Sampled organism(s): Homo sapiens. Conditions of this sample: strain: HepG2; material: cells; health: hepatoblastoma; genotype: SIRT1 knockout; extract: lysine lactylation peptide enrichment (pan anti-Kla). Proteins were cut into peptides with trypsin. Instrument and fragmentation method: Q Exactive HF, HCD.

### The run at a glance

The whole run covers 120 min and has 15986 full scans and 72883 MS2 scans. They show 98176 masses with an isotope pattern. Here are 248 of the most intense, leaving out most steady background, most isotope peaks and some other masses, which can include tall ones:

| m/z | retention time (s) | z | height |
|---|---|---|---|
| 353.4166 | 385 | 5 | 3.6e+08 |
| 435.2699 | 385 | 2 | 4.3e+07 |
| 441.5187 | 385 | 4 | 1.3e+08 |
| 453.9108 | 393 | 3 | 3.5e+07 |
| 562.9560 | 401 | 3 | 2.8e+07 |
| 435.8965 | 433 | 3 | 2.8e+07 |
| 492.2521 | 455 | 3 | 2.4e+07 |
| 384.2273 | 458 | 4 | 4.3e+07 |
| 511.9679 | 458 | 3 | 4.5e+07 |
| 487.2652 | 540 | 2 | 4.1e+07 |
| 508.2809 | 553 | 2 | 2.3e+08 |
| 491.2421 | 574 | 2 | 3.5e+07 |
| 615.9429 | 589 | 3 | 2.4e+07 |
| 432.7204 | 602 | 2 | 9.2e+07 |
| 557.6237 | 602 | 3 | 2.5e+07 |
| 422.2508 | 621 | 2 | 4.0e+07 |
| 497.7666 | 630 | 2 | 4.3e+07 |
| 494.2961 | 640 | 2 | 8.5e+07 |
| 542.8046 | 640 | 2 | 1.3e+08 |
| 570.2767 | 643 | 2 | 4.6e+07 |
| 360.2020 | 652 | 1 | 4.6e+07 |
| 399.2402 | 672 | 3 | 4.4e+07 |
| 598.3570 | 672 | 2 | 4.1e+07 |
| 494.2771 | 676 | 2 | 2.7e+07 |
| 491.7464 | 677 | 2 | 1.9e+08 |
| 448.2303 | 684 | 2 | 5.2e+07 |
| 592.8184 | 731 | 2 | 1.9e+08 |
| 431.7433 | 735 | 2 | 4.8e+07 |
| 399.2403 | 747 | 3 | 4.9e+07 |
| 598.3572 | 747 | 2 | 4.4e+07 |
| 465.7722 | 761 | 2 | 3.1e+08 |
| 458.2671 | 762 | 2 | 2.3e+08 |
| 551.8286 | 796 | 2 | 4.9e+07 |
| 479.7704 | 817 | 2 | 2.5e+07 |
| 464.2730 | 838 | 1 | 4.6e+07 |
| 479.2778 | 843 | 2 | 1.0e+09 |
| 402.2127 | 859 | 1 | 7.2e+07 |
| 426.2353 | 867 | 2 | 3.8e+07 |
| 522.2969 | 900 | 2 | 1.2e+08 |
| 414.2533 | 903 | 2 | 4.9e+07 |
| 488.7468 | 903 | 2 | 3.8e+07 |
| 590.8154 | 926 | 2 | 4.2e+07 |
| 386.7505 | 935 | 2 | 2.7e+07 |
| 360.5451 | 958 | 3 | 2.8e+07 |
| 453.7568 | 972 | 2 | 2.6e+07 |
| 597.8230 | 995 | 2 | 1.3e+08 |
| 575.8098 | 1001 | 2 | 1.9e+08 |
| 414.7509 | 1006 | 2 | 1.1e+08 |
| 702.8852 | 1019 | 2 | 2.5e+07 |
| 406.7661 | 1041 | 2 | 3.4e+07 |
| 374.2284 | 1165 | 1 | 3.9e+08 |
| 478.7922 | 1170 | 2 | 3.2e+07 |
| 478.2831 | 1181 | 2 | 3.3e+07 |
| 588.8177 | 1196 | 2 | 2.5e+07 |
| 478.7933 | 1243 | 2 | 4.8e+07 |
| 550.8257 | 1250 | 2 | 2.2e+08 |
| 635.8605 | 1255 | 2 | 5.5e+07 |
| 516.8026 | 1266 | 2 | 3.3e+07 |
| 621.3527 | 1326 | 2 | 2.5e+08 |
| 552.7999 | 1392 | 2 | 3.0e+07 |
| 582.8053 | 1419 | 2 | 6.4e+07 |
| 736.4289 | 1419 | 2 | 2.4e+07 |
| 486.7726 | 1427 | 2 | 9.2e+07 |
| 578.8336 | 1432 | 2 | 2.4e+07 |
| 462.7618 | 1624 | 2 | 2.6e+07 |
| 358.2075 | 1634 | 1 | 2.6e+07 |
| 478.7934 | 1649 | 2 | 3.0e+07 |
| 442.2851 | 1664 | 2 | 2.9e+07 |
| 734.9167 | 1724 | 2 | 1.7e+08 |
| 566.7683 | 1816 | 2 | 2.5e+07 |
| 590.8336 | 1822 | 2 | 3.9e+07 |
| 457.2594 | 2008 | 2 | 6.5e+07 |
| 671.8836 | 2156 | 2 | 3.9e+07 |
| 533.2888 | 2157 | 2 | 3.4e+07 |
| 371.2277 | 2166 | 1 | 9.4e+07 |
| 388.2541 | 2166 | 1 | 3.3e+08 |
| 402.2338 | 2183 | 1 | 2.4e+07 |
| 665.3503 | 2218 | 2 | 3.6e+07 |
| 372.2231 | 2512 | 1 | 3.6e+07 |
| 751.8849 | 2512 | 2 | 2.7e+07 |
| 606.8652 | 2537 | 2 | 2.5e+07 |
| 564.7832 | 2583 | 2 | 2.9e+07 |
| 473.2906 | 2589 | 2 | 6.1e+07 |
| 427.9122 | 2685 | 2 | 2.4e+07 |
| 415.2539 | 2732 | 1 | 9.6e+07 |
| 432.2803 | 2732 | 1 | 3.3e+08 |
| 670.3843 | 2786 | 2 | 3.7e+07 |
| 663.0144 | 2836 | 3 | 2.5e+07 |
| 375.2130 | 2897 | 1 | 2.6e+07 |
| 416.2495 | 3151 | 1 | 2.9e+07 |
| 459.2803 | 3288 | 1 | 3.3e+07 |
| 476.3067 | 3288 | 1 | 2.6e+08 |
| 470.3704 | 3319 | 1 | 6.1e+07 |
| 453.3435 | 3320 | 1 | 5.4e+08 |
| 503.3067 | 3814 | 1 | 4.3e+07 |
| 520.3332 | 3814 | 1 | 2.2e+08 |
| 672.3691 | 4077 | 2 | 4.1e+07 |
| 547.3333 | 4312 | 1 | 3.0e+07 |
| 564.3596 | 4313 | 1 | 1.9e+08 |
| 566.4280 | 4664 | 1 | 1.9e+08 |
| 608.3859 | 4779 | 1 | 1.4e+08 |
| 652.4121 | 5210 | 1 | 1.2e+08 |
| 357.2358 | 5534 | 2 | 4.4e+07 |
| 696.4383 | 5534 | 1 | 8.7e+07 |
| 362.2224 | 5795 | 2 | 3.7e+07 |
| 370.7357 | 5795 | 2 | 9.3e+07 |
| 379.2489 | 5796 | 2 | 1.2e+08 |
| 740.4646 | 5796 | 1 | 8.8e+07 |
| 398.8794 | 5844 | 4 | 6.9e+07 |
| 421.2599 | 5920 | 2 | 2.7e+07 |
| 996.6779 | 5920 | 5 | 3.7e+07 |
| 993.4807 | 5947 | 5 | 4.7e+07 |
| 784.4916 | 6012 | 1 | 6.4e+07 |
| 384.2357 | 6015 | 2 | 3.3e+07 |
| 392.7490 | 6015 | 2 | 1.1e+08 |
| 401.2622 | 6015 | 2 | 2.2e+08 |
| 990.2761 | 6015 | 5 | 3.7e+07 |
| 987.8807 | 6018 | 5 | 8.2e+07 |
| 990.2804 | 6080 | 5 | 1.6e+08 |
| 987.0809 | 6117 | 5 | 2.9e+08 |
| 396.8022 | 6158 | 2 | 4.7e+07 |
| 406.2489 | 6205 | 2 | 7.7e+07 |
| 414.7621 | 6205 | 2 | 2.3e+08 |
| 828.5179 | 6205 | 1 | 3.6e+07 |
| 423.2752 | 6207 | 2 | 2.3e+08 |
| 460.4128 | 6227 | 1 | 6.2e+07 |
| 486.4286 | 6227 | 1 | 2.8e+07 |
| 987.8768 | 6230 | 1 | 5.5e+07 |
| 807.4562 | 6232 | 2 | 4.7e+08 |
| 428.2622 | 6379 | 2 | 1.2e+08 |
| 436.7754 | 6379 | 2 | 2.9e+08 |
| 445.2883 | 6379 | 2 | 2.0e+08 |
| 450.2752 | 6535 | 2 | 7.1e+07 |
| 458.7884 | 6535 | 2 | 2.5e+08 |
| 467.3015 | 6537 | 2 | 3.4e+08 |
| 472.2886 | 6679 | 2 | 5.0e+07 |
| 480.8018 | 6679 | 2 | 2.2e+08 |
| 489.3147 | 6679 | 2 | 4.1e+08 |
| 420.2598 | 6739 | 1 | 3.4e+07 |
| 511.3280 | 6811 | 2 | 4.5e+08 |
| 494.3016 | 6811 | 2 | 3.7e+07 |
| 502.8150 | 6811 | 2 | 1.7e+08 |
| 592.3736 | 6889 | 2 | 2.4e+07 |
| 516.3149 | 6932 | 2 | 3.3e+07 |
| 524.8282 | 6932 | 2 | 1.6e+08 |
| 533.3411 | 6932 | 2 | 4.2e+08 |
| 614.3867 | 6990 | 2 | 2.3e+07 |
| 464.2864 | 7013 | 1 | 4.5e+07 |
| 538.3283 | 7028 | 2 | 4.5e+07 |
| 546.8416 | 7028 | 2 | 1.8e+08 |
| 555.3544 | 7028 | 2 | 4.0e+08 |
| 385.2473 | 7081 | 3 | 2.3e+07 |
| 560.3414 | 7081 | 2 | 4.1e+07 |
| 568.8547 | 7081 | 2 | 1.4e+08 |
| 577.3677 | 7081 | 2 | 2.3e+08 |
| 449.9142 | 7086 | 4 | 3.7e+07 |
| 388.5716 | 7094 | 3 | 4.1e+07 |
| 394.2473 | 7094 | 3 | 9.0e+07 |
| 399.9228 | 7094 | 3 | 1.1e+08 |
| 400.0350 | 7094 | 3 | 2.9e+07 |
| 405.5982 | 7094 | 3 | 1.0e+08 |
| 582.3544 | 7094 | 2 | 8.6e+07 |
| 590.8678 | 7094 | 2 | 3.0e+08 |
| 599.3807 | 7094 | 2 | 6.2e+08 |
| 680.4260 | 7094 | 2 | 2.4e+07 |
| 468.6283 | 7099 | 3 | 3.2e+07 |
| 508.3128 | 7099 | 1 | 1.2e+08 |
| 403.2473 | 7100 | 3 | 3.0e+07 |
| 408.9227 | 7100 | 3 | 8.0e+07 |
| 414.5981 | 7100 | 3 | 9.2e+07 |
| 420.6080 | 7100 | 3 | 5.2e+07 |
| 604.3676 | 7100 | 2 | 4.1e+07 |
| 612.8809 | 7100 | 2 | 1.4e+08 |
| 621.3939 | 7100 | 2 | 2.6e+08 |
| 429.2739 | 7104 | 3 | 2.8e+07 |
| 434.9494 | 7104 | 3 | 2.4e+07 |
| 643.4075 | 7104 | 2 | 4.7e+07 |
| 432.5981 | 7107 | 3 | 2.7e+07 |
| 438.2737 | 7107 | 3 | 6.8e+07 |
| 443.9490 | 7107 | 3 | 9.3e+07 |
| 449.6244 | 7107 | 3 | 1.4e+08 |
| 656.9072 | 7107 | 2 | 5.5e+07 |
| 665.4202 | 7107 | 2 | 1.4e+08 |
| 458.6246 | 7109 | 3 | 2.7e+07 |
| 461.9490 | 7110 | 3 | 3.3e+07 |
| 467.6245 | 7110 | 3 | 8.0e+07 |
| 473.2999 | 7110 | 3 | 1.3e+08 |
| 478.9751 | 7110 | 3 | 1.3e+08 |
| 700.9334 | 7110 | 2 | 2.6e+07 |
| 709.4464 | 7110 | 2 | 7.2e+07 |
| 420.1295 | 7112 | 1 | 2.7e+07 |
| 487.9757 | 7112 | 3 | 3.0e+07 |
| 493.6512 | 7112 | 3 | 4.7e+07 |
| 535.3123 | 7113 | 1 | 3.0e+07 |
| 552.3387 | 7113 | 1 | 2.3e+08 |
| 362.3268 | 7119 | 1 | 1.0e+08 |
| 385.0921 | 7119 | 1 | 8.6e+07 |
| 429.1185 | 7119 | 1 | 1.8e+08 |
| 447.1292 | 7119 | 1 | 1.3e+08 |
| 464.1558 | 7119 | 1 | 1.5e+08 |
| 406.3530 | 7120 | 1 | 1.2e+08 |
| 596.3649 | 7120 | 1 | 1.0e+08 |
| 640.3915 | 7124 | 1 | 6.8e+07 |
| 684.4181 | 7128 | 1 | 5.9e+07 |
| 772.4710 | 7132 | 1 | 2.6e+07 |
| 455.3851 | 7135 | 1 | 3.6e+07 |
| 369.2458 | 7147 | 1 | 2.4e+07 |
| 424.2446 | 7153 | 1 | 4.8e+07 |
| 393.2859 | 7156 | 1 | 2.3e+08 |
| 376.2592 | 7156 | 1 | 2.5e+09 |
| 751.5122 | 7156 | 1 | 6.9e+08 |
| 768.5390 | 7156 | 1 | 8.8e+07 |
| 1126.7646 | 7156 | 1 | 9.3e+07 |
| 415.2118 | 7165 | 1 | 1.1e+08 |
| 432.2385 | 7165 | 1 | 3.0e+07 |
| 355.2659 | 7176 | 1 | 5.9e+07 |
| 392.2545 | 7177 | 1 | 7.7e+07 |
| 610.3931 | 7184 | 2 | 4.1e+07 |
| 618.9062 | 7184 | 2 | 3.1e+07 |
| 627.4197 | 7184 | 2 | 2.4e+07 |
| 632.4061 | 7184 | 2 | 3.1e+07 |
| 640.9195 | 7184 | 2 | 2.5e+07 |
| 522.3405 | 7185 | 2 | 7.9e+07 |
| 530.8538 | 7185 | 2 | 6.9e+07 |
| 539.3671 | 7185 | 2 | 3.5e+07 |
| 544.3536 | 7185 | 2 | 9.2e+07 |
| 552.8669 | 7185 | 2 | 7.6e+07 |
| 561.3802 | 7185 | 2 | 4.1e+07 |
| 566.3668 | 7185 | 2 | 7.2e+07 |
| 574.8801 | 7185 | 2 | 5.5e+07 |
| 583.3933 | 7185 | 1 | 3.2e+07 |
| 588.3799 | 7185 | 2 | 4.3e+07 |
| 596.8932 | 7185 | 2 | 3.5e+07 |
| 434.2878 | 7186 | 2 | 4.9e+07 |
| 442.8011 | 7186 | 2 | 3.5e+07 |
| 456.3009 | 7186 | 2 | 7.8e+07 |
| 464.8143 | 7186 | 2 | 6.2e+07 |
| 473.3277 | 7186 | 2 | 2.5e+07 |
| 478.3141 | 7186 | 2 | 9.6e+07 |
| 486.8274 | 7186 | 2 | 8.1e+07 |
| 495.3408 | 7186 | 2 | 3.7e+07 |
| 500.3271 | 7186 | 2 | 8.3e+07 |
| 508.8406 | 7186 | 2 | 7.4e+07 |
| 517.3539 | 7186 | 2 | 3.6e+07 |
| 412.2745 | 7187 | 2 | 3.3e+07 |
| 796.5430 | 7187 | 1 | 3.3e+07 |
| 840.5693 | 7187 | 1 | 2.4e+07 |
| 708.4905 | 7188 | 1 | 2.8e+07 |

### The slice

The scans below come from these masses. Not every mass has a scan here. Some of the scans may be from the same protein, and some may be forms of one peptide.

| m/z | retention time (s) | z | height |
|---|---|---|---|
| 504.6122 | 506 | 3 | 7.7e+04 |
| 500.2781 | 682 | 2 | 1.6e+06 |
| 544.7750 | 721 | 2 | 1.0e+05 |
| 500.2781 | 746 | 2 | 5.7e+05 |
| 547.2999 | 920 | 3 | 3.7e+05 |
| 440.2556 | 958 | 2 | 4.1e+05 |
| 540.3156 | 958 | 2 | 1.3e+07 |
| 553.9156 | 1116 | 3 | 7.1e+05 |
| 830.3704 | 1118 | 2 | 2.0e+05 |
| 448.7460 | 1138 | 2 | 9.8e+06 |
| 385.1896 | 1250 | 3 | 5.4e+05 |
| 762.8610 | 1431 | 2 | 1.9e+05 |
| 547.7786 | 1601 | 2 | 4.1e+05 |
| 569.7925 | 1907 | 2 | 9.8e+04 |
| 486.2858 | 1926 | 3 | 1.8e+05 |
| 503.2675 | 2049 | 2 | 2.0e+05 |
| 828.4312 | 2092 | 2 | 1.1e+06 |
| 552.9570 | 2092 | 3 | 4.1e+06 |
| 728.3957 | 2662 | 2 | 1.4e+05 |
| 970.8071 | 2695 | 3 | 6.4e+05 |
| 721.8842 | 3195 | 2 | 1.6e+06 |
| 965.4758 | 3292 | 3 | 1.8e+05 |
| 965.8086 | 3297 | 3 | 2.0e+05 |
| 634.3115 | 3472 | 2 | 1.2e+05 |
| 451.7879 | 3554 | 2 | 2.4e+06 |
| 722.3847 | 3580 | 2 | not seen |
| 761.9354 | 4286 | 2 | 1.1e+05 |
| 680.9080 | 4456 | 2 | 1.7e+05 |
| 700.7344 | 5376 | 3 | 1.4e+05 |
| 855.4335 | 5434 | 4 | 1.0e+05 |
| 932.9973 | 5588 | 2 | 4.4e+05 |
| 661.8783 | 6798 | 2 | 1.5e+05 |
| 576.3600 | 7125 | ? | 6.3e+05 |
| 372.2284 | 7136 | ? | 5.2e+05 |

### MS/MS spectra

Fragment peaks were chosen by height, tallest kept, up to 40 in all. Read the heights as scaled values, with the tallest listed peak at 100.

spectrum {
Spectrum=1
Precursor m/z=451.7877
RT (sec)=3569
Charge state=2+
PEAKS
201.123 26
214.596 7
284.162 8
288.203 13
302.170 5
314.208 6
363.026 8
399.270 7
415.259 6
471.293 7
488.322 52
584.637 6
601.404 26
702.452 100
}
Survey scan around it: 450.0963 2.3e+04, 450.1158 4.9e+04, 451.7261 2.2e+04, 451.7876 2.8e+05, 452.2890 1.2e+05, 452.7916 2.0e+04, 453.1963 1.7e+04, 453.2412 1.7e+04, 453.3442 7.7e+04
Leading candidate: SLTIK[Lactyl]LR
Conf.: 0.90
Other possibilities: -
Marked peaks: 702.45 (y5), 488.32 (y3), 601.40 (y4), 201.12 (b2), 288.20 (y2), 284.16 (b3-H2O), 471.29 (y3-NH3), 399.27 (y6-H2O^2+), 415.26 (b4), 314.21 (internal IK[Lactyl]), 302.17 (b3)

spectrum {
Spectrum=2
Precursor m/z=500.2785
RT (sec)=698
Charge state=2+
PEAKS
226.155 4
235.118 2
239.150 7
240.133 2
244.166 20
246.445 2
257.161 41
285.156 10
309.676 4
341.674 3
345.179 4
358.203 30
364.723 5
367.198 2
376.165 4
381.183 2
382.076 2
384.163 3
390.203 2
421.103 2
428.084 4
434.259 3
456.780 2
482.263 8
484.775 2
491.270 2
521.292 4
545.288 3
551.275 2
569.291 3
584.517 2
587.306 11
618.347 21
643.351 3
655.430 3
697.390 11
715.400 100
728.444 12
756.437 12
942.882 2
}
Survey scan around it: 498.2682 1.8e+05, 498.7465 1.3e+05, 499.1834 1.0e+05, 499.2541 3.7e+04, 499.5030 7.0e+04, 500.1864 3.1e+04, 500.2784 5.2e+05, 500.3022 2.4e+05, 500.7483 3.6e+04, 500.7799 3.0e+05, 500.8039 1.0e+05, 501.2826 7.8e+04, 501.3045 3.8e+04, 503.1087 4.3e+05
Leading candidate: GAGVPPSK[Lactyl]SK
Conf.: 0.30
Other possibilities: GAGVPPSKSK[Lactyl] (0.10); other (0.60)
Positional isomers that this scan does not fully resolve.
Marked peaks (top candidate): 715.40 (y6), 257.16 (a4), 358.20 (y6^2+), 618.35 (y5), 697.39 (y6-H2O), 285.16 (b4), 482.26 (internal PPSK[Lactyl]), 309.68 (y5^2+), 521.29 (y4), 569.29 (internal PPSK[Lactyl]S), 434.26 (y3), 491.27 (prec-H2O^2+)

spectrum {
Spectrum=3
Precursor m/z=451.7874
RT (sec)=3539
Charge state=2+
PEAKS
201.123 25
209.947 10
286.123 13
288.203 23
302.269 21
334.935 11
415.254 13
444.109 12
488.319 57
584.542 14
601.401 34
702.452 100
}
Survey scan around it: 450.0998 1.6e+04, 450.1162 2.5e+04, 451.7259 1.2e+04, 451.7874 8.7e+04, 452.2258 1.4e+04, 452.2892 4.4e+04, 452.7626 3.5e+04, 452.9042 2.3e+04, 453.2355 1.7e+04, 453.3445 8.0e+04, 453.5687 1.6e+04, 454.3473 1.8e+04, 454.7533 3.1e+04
Same precursor as scan 1. Recurring here: that scan's b2, b4, y2, y3, y4 and y5.
Leading candidate: SLTIK[Lactyl]LR
Conf.: 0.90
Other possibilities: -
Marked peaks: 702.45 (y5), 488.32 (y3), 601.40 (y4), 201.12 (b2), 288.20 (y2), 415.25 (b4)

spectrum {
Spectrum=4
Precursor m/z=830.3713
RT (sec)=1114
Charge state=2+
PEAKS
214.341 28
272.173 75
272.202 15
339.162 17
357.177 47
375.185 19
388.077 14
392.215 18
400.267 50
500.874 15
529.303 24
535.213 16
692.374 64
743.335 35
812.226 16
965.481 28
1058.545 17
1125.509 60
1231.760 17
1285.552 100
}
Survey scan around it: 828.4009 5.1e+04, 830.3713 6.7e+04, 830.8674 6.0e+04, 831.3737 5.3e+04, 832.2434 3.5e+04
Leading candidate: SSK[Lactyl]C[Carbamidomethyl]C[Carbamidomethyl]C[Carbamidomethyl]IYEKPR
Conf.: 0.90
Other possibilities: -
Marked peaks: 1285.55 (y9), 272.17 (y2), 692.37 (y5), 1125.51 (y8), 400.27 (y3), 357.18 (b3-H2O), 743.34 (y10^2+), 965.48 (y7), 529.30 (y4), 375.19 (b3), 535.21 (b4)

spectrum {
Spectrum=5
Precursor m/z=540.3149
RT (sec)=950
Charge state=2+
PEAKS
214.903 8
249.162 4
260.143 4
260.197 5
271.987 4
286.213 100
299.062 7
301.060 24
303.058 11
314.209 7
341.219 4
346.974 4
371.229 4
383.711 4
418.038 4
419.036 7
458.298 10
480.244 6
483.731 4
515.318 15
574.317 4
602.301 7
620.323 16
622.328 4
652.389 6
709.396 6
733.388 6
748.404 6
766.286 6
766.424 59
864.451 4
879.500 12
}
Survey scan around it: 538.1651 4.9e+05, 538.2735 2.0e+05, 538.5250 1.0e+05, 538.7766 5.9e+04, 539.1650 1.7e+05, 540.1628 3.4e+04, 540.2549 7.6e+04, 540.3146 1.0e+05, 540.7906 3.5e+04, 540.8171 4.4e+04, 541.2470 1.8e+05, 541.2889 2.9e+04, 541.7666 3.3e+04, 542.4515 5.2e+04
Leading candidate: K[Lactyl]IGGHGPTLK
Conf.: 0.75
Other possibilities: other (0.25)
Marked peaks: 286.21 (a2), 766.42 (y8), 515.32 (y5), 879.50 (y9), 458.30 (y4), 314.21 (b2), 748.40 (y8-H2O), 709.40 (y7), 652.39 (y6), 260.20 (y2), 371.23 (b3), 383.71 (y8^2+), 249.16 (y5-H2O^2+), 622.33 (b6)

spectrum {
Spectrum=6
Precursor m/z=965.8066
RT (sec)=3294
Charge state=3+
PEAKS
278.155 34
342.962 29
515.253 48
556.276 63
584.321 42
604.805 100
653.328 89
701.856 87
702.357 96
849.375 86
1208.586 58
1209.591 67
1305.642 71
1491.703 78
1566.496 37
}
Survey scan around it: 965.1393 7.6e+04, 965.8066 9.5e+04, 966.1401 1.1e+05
Leading candidate: GADK[Lactyl]AKPPPGGGEQEPPPPPAPQDVEMK picked at isotope +2
Conf.: 0.25
Other possibilities: GADKAK[Lactyl]PPPGGGEQEPPPPPAPQDVEMK picked at isotope +2 (0.15); other (0.60)
Positional isomers that this scan does not fully resolve.
Marked peaks (top candidate): 604.81 (y11^2+), 702.36 (y13^2+ isotope), 653.33 (y12^2+), 701.86 (y13^2+), 1491.70 (b15), 1305.64 (y12), 1209.59 (y11 isotope), 556.28 (y10^2+), 1208.59 (y11), 515.25 (b5), 278.16 (y2)

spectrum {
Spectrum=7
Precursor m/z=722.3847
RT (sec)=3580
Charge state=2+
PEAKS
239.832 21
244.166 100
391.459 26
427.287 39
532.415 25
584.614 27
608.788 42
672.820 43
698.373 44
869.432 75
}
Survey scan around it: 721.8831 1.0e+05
Leading candidate: LLK[Lactyl]M[Oxidation]NGPEDLPK picked at isotope +1
Conf.: 0.40
Other possibilities: other (0.60)
Marked peaks: 244.17 (y2), 869.43 (y8), 698.37 (y6), 608.79 (y10^2+), 427.29 (b3)

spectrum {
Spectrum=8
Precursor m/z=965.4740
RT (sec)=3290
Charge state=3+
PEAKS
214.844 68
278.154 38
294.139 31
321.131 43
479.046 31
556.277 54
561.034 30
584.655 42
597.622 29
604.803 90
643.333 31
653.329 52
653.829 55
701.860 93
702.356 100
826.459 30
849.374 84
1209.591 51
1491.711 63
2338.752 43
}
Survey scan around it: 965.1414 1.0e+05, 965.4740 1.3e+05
Leading candidate: GADKAK[Lactyl]PPPGGGEQEPPPPPAPQDVEMK picked at isotope +1
Conf.: 0.20
Other possibilities: GADK[Lactyl]AKPPPGGGEQEPPPPPAPQDVEMK picked at isotope +1 (0.15); other (0.65)
Positional isomers that this scan does not fully resolve.
Marked peaks (top candidate): 702.36 (y13^2+ isotope), 701.86 (y13^2+), 604.80 (y11^2+), 1491.71 (b15), 653.83 (y12^2+ isotope), 556.28 (y10^2+), 653.33 (y12^2+), 278.15 (y2)

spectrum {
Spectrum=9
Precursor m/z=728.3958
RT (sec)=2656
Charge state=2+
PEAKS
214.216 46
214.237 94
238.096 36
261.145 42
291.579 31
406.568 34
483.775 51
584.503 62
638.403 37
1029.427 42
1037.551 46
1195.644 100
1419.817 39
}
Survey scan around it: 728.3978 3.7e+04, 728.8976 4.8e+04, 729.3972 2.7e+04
Leading candidate: ARPLK[Lactyl]QEAATGLE
Conf.: 0.40
Other possibilities: other (0.60)
Marked peaks: 1195.64 (b11), 483.78 (b8^2+), 261.15 (y2), 638.40 (b5)

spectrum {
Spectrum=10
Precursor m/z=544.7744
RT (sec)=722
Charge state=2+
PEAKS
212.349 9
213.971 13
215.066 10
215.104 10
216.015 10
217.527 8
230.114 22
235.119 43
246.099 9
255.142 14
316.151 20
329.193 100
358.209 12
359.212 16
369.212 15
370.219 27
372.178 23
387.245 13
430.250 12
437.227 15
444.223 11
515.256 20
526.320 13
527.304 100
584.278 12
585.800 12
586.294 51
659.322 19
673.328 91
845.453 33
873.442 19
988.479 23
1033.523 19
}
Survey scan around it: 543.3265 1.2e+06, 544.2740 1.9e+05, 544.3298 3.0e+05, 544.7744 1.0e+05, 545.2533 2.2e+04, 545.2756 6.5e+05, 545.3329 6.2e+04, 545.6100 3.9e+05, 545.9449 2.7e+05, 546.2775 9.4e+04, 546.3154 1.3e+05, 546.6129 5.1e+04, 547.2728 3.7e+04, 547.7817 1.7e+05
Leading candidate: VDK[Lactyl]SAADGPR picked at isotope +1
Conf.: 0.90
Other possibilities: -
Marked peaks: 329.19 (y3), 673.33 (y7), 586.29 (y6), 988.48 (y9), 230.11 (internal SAA), 515.26 (y5), 316.15 (internal DK[Lactyl]), 873.44 (y8), 437.23 (y8^2+), 255.14 (y2-NH3), 444.22 (y4), 215.10 (b2)

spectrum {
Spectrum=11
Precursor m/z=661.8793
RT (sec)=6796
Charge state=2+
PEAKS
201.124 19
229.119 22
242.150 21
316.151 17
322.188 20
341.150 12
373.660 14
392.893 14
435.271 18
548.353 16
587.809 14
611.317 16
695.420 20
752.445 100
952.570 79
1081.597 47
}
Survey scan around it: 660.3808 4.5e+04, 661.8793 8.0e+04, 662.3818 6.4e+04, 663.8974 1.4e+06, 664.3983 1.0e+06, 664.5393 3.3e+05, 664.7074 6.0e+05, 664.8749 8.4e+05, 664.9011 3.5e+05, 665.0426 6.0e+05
Leading candidate: AAVESLGFILFR
Conf.: 0.99
Other possibilities: -
Marked peaks: 752.45 (y6), 952.57 (y8), 1081.60 (y9), 229.12 (internal VE), 242.15 (b3), 322.19 (y2), 695.42 (y5), 201.12 (internal SL), 435.27 (y3), 316.15 (internal VES), 548.35 (y4)

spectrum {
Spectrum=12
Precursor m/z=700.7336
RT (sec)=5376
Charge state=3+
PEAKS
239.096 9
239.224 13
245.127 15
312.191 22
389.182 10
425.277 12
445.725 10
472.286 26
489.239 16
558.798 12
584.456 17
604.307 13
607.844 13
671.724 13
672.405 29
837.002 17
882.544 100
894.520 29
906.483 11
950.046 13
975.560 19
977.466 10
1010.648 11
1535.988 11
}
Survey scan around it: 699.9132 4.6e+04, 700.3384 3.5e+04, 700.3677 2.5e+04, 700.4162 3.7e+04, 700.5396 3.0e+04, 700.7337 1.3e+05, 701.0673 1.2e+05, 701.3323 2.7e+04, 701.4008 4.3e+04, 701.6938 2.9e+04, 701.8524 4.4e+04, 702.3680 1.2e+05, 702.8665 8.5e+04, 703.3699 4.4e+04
Leading candidate: SPQDEGLHLLKPLSIPK[Lactyl]R
Conf.: 0.40
Other possibilities: other (0.60)
Marked peaks: 882.54 (y7), 672.41 (y5), 894.52 (y15^2+), 472.29 (y3), 837.00 (y14^2+), 489.24 (b9^2+), 671.72 (y17^3+), 950.05 (y16-NH3^2+), 1010.65 (y8), 977.47 (b9)

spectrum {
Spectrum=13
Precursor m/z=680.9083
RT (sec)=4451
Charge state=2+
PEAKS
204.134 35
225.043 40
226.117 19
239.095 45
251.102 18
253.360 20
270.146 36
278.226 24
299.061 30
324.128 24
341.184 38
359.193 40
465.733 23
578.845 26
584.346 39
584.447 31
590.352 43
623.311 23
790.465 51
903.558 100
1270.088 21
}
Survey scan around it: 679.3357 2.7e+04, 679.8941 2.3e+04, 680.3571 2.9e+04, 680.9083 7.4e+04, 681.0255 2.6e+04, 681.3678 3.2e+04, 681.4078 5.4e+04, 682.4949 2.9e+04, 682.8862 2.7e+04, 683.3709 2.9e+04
Leading candidate: VSTAVLSITAK[Lactyl]AK
Conf.: 0.35
Other possibilities: other (0.65)
Marked peaks: 903.56 (y8), 790.47 (y7), 590.35 (y5), 359.19 (b4), 341.18 (b4-H2O), 270.15 (b3-H2O), 578.85 (y11-H2O^2+)

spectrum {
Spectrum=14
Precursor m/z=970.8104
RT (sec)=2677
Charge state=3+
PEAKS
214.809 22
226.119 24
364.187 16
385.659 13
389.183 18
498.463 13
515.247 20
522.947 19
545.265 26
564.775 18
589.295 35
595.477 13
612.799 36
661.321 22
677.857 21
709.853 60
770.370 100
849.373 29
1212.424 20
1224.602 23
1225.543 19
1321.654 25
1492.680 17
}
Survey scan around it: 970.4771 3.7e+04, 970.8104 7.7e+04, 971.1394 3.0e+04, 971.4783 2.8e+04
Leading candidate: GADK[Lactyl]AKPPPGGGEQEPPPPPAPQDVEM[Oxidation]K picked at isotope +1
Conf.: 0.35
Other possibilities: other (0.65)
Marked peaks: 709.85 (y13^2+), 612.80 (y11^2+), 1321.65 (y12), 1224.60 (y11), 661.32 (y12^2+), 677.86 (y13-CH4SO^2+), 515.25 (b5)

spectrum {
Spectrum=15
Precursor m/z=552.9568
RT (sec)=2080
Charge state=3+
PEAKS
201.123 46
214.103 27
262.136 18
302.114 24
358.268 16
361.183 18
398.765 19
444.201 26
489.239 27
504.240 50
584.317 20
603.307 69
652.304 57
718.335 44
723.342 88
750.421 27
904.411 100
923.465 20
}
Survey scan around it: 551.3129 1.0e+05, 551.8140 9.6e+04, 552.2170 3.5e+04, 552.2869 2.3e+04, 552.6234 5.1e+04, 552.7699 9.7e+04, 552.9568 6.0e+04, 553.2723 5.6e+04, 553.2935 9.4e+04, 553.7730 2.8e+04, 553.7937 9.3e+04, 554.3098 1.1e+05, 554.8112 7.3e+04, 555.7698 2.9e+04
Leading candidate: IGGHGPTLK[Lactyl]AYQEGR picked at isotope +1
Conf.: 0.40
Other possibilities: other (0.60)
Marked peaks: 723.34 (y6), 652.30 (y5), 489.24 (y4), 584.32 (b11^2+), 923.47 (y7), 361.18 (y3)

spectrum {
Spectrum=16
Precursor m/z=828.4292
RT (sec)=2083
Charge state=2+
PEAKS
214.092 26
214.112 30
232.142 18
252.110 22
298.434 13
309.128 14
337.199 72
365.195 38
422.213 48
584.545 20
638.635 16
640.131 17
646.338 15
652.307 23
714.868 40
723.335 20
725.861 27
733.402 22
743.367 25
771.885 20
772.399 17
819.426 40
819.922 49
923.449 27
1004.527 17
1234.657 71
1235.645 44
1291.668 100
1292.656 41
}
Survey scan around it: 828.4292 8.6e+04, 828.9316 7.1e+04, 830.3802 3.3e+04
Leading candidate: IGGHGPTLK[Lactyl]AYQEGR
Conf.: 0.75
Other possibilities: other (0.25)
Marked peaks: 1291.67 (y11), 337.20 (a4), 1234.66 (y10), 819.92 (prec-NH3^2+), 422.21 (b5), 819.43 (prec-H2O^2+), 714.87 (y12^2+), 365.20 (b4), 652.31 (y5), 733.40 (b8), 252.11 (internal GGH), 771.89 (y14^2+), 232.14 (y2), 646.34 (y11^2+)

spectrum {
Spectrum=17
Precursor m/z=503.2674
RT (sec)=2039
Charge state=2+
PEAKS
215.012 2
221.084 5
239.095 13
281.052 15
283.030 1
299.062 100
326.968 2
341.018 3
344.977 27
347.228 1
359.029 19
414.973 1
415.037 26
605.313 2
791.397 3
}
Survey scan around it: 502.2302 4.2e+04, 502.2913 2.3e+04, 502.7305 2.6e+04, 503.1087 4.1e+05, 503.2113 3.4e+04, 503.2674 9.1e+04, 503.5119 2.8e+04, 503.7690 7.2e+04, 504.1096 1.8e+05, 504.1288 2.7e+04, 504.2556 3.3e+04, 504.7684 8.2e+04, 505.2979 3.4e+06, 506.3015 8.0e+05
Leading candidate: LTWEEK[Lactyl]K
Conf.: 0.35
Other possibilities: LTWEEKK[Lactyl] (0.05); other (0.60)
Positional isomers that this scan does not fully resolve.
Marked peaks (top candidate): 791.40 (y5), 605.31 (y4), 347.23 (y2)

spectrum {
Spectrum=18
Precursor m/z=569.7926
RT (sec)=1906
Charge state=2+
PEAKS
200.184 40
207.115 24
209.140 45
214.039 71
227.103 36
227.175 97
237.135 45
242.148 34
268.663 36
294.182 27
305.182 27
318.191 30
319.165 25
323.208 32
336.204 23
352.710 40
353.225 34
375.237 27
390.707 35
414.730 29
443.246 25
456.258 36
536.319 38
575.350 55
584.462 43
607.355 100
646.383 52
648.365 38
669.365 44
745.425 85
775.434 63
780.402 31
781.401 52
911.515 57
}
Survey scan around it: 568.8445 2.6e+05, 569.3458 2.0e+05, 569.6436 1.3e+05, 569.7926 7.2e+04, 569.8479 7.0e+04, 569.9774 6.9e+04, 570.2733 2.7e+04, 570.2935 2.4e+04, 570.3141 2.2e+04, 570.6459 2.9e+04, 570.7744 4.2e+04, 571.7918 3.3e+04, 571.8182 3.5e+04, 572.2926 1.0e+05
Leading candidate: FSEEASLK[Lactyl]R
Conf.: 0.40
Other possibilities: other (0.60)
Marked peaks: 775.43 (y6), 575.35 (y4), 646.38 (y5), 375.24 (y2), 207.12 (a2)

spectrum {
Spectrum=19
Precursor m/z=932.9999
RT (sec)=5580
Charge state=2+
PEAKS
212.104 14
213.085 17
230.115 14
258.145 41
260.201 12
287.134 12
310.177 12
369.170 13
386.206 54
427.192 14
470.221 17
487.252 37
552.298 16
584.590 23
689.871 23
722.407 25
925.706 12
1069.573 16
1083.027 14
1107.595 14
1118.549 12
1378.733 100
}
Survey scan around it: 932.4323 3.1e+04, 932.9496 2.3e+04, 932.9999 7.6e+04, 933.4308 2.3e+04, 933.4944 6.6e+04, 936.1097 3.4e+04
Leading candidate: K[Lactyl]GQTPGGAQFVGLELYK
Conf.: 0.40
Other possibilities: other (0.60)
Marked peaks: 1378.73 (y13), 386.21 (b3), 258.15 (b2), 487.25 (b4), 722.41 (y6), 689.87 (y13^2+), 470.22 (b4-NH3), 552.30 (y4), 212.10 (internal PGG), 230.12 (internal QT), 287.13 (internal GQT), 310.18 (y2)

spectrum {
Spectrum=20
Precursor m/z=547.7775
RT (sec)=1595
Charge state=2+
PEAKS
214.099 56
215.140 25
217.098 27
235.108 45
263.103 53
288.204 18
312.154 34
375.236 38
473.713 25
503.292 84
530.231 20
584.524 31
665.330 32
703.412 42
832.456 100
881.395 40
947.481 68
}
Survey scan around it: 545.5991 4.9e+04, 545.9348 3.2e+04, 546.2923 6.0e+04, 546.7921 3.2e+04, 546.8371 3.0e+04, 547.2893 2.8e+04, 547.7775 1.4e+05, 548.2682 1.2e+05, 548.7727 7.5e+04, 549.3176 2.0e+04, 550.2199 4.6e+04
Leading candidate: FDEK[Lactyl]QSLR
Conf.: 0.90
Other possibilities: -
Marked peaks: 832.46 (y6), 503.29 (y4), 947.48 (y7), 263.10 (b2), 235.11 (a2), 703.41 (y5), 375.24 (y3), 288.20 (y2)

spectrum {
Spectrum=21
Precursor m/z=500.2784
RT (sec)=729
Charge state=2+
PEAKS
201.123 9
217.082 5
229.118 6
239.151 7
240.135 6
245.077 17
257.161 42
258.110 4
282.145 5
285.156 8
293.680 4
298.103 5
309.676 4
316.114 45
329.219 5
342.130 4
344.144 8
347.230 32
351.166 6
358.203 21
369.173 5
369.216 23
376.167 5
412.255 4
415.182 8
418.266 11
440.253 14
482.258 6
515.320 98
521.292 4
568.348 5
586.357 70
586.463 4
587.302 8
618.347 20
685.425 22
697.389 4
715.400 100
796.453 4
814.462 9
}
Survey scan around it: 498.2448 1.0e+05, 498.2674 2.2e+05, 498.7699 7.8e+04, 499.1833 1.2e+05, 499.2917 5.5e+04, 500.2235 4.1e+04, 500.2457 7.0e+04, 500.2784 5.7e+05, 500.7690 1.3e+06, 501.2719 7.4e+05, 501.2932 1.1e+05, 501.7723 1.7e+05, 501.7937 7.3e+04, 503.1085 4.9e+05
Leading candidate: GAGVPPSK[Lactyl]SK
Conf.: 0.35
Other possibilities: other (0.65)
Marked peaks: 715.40 (y6), 257.16 (a4), 358.20 (y6^2+), 618.35 (y5), 814.46 (y7), 285.16 (b4), 482.26 (internal PPSK[Lactyl]), 282.15 (internal PPS), 697.39 (y6-H2O), 309.68 (y5^2+), 796.45 (y7-H2O), 521.29 (y4)

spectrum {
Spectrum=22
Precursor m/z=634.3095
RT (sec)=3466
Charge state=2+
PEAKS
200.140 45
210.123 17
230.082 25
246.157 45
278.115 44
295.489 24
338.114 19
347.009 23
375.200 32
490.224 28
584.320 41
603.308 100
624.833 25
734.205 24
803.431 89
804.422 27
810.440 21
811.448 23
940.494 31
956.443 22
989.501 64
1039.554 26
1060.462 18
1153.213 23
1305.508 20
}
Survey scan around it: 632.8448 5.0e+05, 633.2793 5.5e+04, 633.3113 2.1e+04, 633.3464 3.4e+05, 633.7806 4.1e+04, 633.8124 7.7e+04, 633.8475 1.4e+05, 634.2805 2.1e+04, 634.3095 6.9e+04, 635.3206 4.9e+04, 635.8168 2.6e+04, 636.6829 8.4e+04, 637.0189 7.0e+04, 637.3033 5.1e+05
Leading candidate: YNWK[Lactyl]LDEAR picked at isotope +1
Conf.: 0.90
Other possibilities: -
Marked peaks: 603.31 (y5), 803.43 (y6), 989.50 (y7), 246.16 (y2), 278.12 (b2), 375.20 (y3), 490.22 (y4)

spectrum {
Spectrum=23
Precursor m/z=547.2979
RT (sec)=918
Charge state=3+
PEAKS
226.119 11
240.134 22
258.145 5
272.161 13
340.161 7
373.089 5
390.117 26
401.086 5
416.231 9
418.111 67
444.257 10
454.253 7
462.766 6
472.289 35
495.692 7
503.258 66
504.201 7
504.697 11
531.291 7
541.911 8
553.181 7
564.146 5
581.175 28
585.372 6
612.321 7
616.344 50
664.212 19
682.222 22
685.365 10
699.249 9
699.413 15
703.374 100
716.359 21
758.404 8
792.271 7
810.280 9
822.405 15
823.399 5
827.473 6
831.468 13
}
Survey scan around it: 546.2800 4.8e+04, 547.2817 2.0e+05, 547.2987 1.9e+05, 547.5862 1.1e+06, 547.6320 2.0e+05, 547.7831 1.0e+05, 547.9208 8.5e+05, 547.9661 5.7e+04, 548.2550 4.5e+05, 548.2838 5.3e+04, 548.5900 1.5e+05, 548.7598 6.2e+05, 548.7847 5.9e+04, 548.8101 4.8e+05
Leading candidate: KPASSSSAPQNIPK[Lactyl]R
Conf.: 0.40
Other possibilities: other (0.60)
Marked peaks: 472.29 (y3), 716.36 (b8), 699.41 (y5), 454.25 (y7-NH3^2+), 462.77 (y7^2+), 827.47 (y6), 585.37 (y4)

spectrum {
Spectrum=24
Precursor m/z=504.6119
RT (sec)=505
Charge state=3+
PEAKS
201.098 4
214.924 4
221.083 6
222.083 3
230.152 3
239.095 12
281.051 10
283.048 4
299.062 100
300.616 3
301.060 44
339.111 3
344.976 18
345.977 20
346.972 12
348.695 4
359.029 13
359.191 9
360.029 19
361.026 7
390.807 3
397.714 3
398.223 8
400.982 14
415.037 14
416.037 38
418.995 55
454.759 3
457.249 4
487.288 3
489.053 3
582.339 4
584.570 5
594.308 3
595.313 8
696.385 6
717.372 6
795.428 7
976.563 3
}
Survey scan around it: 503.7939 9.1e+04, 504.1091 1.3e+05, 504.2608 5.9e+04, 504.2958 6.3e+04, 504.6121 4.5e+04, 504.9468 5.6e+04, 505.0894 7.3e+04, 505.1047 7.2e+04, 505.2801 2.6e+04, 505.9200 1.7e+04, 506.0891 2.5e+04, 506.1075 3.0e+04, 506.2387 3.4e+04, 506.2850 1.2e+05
Leading candidate: GRPAK[Lactyl]NVETKPDK
Conf.: 0.35
Other possibilities: other (0.65)
Marked peaks: 359.19 (y3), 398.22 (b7^2+), 696.39 (b6), 717.37 (y6), 348.70 (b6^2+), 582.34 (b5), 487.29 (y4)

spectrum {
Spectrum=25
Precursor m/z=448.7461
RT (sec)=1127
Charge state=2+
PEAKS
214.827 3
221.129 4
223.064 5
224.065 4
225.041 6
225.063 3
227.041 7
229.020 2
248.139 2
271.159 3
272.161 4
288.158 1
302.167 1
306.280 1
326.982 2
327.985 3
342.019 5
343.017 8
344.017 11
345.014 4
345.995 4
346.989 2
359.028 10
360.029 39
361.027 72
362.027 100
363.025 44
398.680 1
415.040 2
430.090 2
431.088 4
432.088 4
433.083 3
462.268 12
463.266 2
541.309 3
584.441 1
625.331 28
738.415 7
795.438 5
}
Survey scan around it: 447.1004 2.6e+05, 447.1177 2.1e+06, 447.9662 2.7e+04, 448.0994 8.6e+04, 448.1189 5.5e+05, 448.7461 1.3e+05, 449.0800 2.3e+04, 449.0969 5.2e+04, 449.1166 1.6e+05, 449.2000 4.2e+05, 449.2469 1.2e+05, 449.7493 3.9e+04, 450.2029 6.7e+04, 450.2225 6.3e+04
Leading candidate: TGLYSK[Lactyl]R
Conf.: 0.40
Other possibilities: other (0.60)
Marked peaks: 625.33 (y4), 462.27 (y3), 738.42 (y5), 795.44 (y6), 272.16 (b3)

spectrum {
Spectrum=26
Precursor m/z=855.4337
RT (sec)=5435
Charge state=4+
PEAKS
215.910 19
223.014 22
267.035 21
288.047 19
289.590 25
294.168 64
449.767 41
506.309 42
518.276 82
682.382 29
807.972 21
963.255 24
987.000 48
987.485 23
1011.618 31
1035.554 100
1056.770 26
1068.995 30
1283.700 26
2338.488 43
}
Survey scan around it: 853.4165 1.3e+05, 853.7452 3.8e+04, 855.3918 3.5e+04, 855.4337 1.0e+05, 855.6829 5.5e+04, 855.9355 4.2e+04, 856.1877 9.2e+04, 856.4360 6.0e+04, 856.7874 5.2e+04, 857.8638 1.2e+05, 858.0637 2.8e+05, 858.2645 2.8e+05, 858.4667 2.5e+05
Leading candidate: HRPPPIK[Lactyl]LPSSSGNSSSGNYFTPQQTSSFLK
Conf.: 0.40
Other possibilities: other (0.60)
Marked peaks: 1035.55 (y9), 518.28 (y9^2+), 294.17 (b2), 987.00 (b19^2+), 506.31 (b8^2+), 449.77 (b7^2+), 1011.62 (b8), 1069.00 (y20^2+), 682.38 (y6)

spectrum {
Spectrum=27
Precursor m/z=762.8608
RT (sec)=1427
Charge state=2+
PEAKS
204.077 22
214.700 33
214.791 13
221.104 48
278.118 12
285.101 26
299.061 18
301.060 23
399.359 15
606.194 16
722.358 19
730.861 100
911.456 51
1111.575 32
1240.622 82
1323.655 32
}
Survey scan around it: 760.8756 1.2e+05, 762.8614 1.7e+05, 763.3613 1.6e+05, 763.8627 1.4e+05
Leading candidate: HM[Oxidation]ESLSQSK[Lactyl]SFR
Conf.: 0.35
Other possibilities: other (0.65)
Marked peaks: 730.86 (prec-CH4SO^2+), 1240.62 (y10), 911.46 (y7), 221.10 (b2-CH4SO), 1111.58 (y9), 1323.66 (y11-CH4SO), 285.10 (b2)

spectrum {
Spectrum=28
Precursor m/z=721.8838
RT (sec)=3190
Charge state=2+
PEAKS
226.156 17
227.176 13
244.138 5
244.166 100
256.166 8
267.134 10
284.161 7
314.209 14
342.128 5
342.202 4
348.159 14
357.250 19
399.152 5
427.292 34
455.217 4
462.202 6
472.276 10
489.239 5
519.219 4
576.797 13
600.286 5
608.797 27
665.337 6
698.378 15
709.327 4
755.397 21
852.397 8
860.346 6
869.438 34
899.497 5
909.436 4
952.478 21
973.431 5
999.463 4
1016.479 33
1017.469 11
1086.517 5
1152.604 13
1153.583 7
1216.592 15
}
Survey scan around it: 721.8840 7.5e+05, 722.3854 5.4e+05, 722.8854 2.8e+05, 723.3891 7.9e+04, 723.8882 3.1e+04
Leading candidate: LLK[Lactyl]M[Oxidation]NGPEDLPK
Conf.: 0.75
Other possibilities: other (0.25)
Marked peaks: 244.17 (y2), 427.29 (b3), 869.44 (y8), 1016.48 (y9), 608.80 (y10^2+), 755.40 (y7), 952.48 (y9-CH4SO), 357.25 (y3), 226.16 (y2-H2O), 1216.59 (y10), 698.38 (y6), 348.16 (internal K[Lactyl]M[Oxidation]), 314.21 (internal LK[Lactyl]), 576.80 (y10-CH4SO^2+), 227.18 (b2), 472.28 (y4), 665.34 (y11^2+), 462.20 (internal K[Lactyl]M[Oxidation]N), 1086.52 (b9), 342.13 (internal PED), 399.15 (internal GPED), 600.29 (y10-NH3^2+), 455.22 (internal PEDL)

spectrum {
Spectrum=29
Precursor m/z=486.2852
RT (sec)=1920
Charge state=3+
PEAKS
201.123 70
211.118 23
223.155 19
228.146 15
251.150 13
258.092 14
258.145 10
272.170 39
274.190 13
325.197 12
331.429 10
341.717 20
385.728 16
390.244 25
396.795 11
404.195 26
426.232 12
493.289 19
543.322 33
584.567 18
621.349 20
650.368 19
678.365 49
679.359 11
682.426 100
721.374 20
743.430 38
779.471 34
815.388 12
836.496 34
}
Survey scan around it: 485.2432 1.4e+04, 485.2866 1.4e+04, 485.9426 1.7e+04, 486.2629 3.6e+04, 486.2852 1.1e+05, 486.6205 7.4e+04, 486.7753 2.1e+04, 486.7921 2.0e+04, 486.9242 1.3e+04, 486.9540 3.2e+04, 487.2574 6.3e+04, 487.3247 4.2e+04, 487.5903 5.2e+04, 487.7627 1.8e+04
Leading candidate: ARPPAQGPPK[Lactyl]IPR
Conf.: 0.85
Other possibilities: other (0.15)
Marked peaks: 682.43 (y5), 678.37 (b7), 272.17 (y2), 779.47 (y6), 836.50 (y7), 390.24 (y6^2+), 211.12 (b2-NH3), 341.72 (y5^2+), 621.35 (b6), 493.29 (b5), 228.15 (b2), 325.20 (b3)

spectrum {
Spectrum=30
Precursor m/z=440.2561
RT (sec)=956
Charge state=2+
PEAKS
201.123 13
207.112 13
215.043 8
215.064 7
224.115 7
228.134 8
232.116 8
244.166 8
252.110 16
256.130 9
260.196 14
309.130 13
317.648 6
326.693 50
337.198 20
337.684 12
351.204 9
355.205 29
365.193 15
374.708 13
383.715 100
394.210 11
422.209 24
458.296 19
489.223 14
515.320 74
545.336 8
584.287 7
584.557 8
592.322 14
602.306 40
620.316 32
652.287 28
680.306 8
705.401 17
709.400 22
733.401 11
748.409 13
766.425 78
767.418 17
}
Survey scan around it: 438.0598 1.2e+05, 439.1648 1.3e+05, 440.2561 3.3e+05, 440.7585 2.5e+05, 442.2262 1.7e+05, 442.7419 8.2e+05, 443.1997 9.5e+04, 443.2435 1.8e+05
Leading candidate: IGGHGPTLK
Conf.: 0.99
Other possibilities: -
Marked peaks: 383.72 (y8^2+), 766.43 (y8), 515.32 (y5), 326.69 (y6^2+), 602.31 (b7-H2O), 620.32 (b7), 355.21 (y7^2+), 709.40 (y7), 337.20 (a4), 458.30 (y4), 705.40 (a8), 252.11 (internal GGH), 365.19 (b4), 592.32 (a7), 260.20 (y2), 374.71 (y8-H2O^2+), 309.13 (internal GGHG), 748.41 (y8-H2O), 733.40 (b8), 256.13 (internal GPT), 228.13 (b3)

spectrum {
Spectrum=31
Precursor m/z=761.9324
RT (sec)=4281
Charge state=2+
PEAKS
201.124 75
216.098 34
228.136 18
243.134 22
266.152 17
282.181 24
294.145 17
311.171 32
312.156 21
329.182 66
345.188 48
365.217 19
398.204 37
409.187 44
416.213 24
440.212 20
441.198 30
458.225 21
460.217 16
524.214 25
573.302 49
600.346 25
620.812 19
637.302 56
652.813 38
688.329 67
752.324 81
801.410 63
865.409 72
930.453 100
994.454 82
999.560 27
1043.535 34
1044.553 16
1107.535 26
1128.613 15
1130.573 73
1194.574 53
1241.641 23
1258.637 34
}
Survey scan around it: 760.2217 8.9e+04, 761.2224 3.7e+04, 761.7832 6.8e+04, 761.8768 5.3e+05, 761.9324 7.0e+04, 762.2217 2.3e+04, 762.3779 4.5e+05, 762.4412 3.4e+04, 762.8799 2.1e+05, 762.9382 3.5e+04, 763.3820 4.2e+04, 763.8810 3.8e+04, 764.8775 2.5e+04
Leading candidate: LPALEGTLQPQK[Lactyl]R
Conf.: 0.40
Other possibilities: other (0.60)
Marked peaks: 999.56 (y8), 600.35 (y4), 282.18 (b3), 1128.61 (y9)

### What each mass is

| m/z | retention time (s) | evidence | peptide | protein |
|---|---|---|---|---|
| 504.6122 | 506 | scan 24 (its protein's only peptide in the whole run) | GRPAK[Lactyl]NVETKPDK (only a guess) | DLGAP5, if the peptide is right (rests on one peptide) |
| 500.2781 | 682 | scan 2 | GAGVPPSK[Lactyl]SK (only a guess) | CUL1, if the peptide is right |
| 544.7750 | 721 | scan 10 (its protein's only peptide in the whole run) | VDK[Lactyl]SAADGPR picked at isotope +1 | FARSA (rests on one peptide) |
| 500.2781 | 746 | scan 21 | GAGVPPSK[Lactyl]SK (only a guess) | CUL1, if the peptide is right |
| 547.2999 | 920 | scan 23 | KPASSSSAPQNIPK[Lactyl]R (only a guess) | EDC3, if the peptide is right |
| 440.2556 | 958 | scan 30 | IGGHGPTLK | TXNRD1 |
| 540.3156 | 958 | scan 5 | K[Lactyl]IGGHGPTLK (uncertain) | TXNRD1, if the peptide is right |
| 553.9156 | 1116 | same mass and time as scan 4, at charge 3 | SSK[Lactyl]C[Carbamidomethyl]C[Carbamidomethyl]C[Carbamidomethyl]IYEKPR | PPP1R11 |
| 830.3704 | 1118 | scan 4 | SSK[Lactyl]C[Carbamidomethyl]C[Carbamidomethyl]C[Carbamidomethyl]IYEKPR | PPP1R11 |
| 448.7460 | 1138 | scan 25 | TGLYSK[Lactyl]R (only a guess) | HEXIM1, if the peptide is right |
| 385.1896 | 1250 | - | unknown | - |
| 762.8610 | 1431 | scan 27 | HM[Oxidation]ESLSQSK[Lactyl]SFR (only a guess) | EDC3, if the peptide is right |
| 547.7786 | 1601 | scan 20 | FDEK[Lactyl]QSLR | HEXIM1 |
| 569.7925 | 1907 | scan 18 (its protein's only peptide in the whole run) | FSEEASLK[Lactyl]R (only a guess) | BCL6, if the peptide is right (rests on one peptide) |
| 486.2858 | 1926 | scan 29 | ARPPAQGPPK[Lactyl]IPR | ZNF48 |
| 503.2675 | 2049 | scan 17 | LTWEEK[Lactyl]K (only a guess) | HEXIM1, if the peptide is right |
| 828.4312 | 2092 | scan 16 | IGGHGPTLK[Lactyl]AYQEGR (uncertain) | TXNRD1, if the peptide is right |
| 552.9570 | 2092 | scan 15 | IGGHGPTLK[Lactyl]AYQEGR picked at isotope +1 (only a guess) | TXNRD1, if the peptide is right |
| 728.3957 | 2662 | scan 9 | ARPLK[Lactyl]QEAATGLE (only a guess) | ZNF48, if the peptide is right |
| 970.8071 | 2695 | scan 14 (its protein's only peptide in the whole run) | GADK[Lactyl]AKPPPGGGEQEPPPPPAPQDVEM[Oxidation]K picked at isotope +1 (only a guess) | PSMD3, if the peptide is right (rests on one peptide) |
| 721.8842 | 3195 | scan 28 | LLK[Lactyl]M[Oxidation]NGPEDLPK (uncertain) | TXNRD1, if the peptide is right |
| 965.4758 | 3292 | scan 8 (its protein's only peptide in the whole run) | GADKAK[Lactyl]PPPGGGEQEPPPPPAPQDVEMK picked at isotope +1 (only a guess) | PSMD3, if the peptide is right (rests on one peptide) |
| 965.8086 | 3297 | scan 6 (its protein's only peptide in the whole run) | GADK[Lactyl]AKPPPGGGEQEPPPPPAPQDVEMK picked at isotope +2 (only a guess) | PSMD3, if the peptide is right (rests on one peptide) |
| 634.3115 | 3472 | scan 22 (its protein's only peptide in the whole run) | YNWK[Lactyl]LDEAR picked at isotope +1 | FARSA (rests on one peptide) |
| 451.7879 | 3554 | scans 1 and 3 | SLTIK[Lactyl]LR | PPP1R11 |
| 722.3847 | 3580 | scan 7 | LLK[Lactyl]M[Oxidation]NGPEDLPK picked at isotope +1 (only a guess) | TXNRD1, if the peptide is right |
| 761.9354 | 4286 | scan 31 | LPALEGTLQPQK[Lactyl]R (only a guess) | MICAL3, if the peptide is right |
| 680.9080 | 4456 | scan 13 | VSTAVLSITAK[Lactyl]AK (only a guess) | PSMD1, if the peptide is right |
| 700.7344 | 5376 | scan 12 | SPQDEGLHLLKPLSIPK[Lactyl]R (only a guess) | MICAL3, if the peptide is right |
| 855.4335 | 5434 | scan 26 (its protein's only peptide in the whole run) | HRPPPIK[Lactyl]LPSSSGNSSSGNYFTPQQTSSFLK (only a guess) | SUPT20H, if the peptide is right (rests on one peptide) |
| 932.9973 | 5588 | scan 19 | K[Lactyl]GQTPGGAQFVGLELYK (only a guess) | CUL1, if the peptide is right |
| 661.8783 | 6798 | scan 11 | AAVESLGFILFR | PSMD1 |
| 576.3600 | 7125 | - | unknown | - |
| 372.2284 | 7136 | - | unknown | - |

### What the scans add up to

- Scans 1, 3 and 4: 2 peptides of E3 ubiquitin-protein ligase PPP1R11 (PPP1R11, O60927). These scans cover residues 27-33 and 57-68 of its 126 residues.
- Scans 10 and 22: 2 peptides of Phenylalanine--tRNA ligase alpha subunit (FARSA, Q9Y285). These scans cover residues 115-124 and 312-320 of its 508 residues.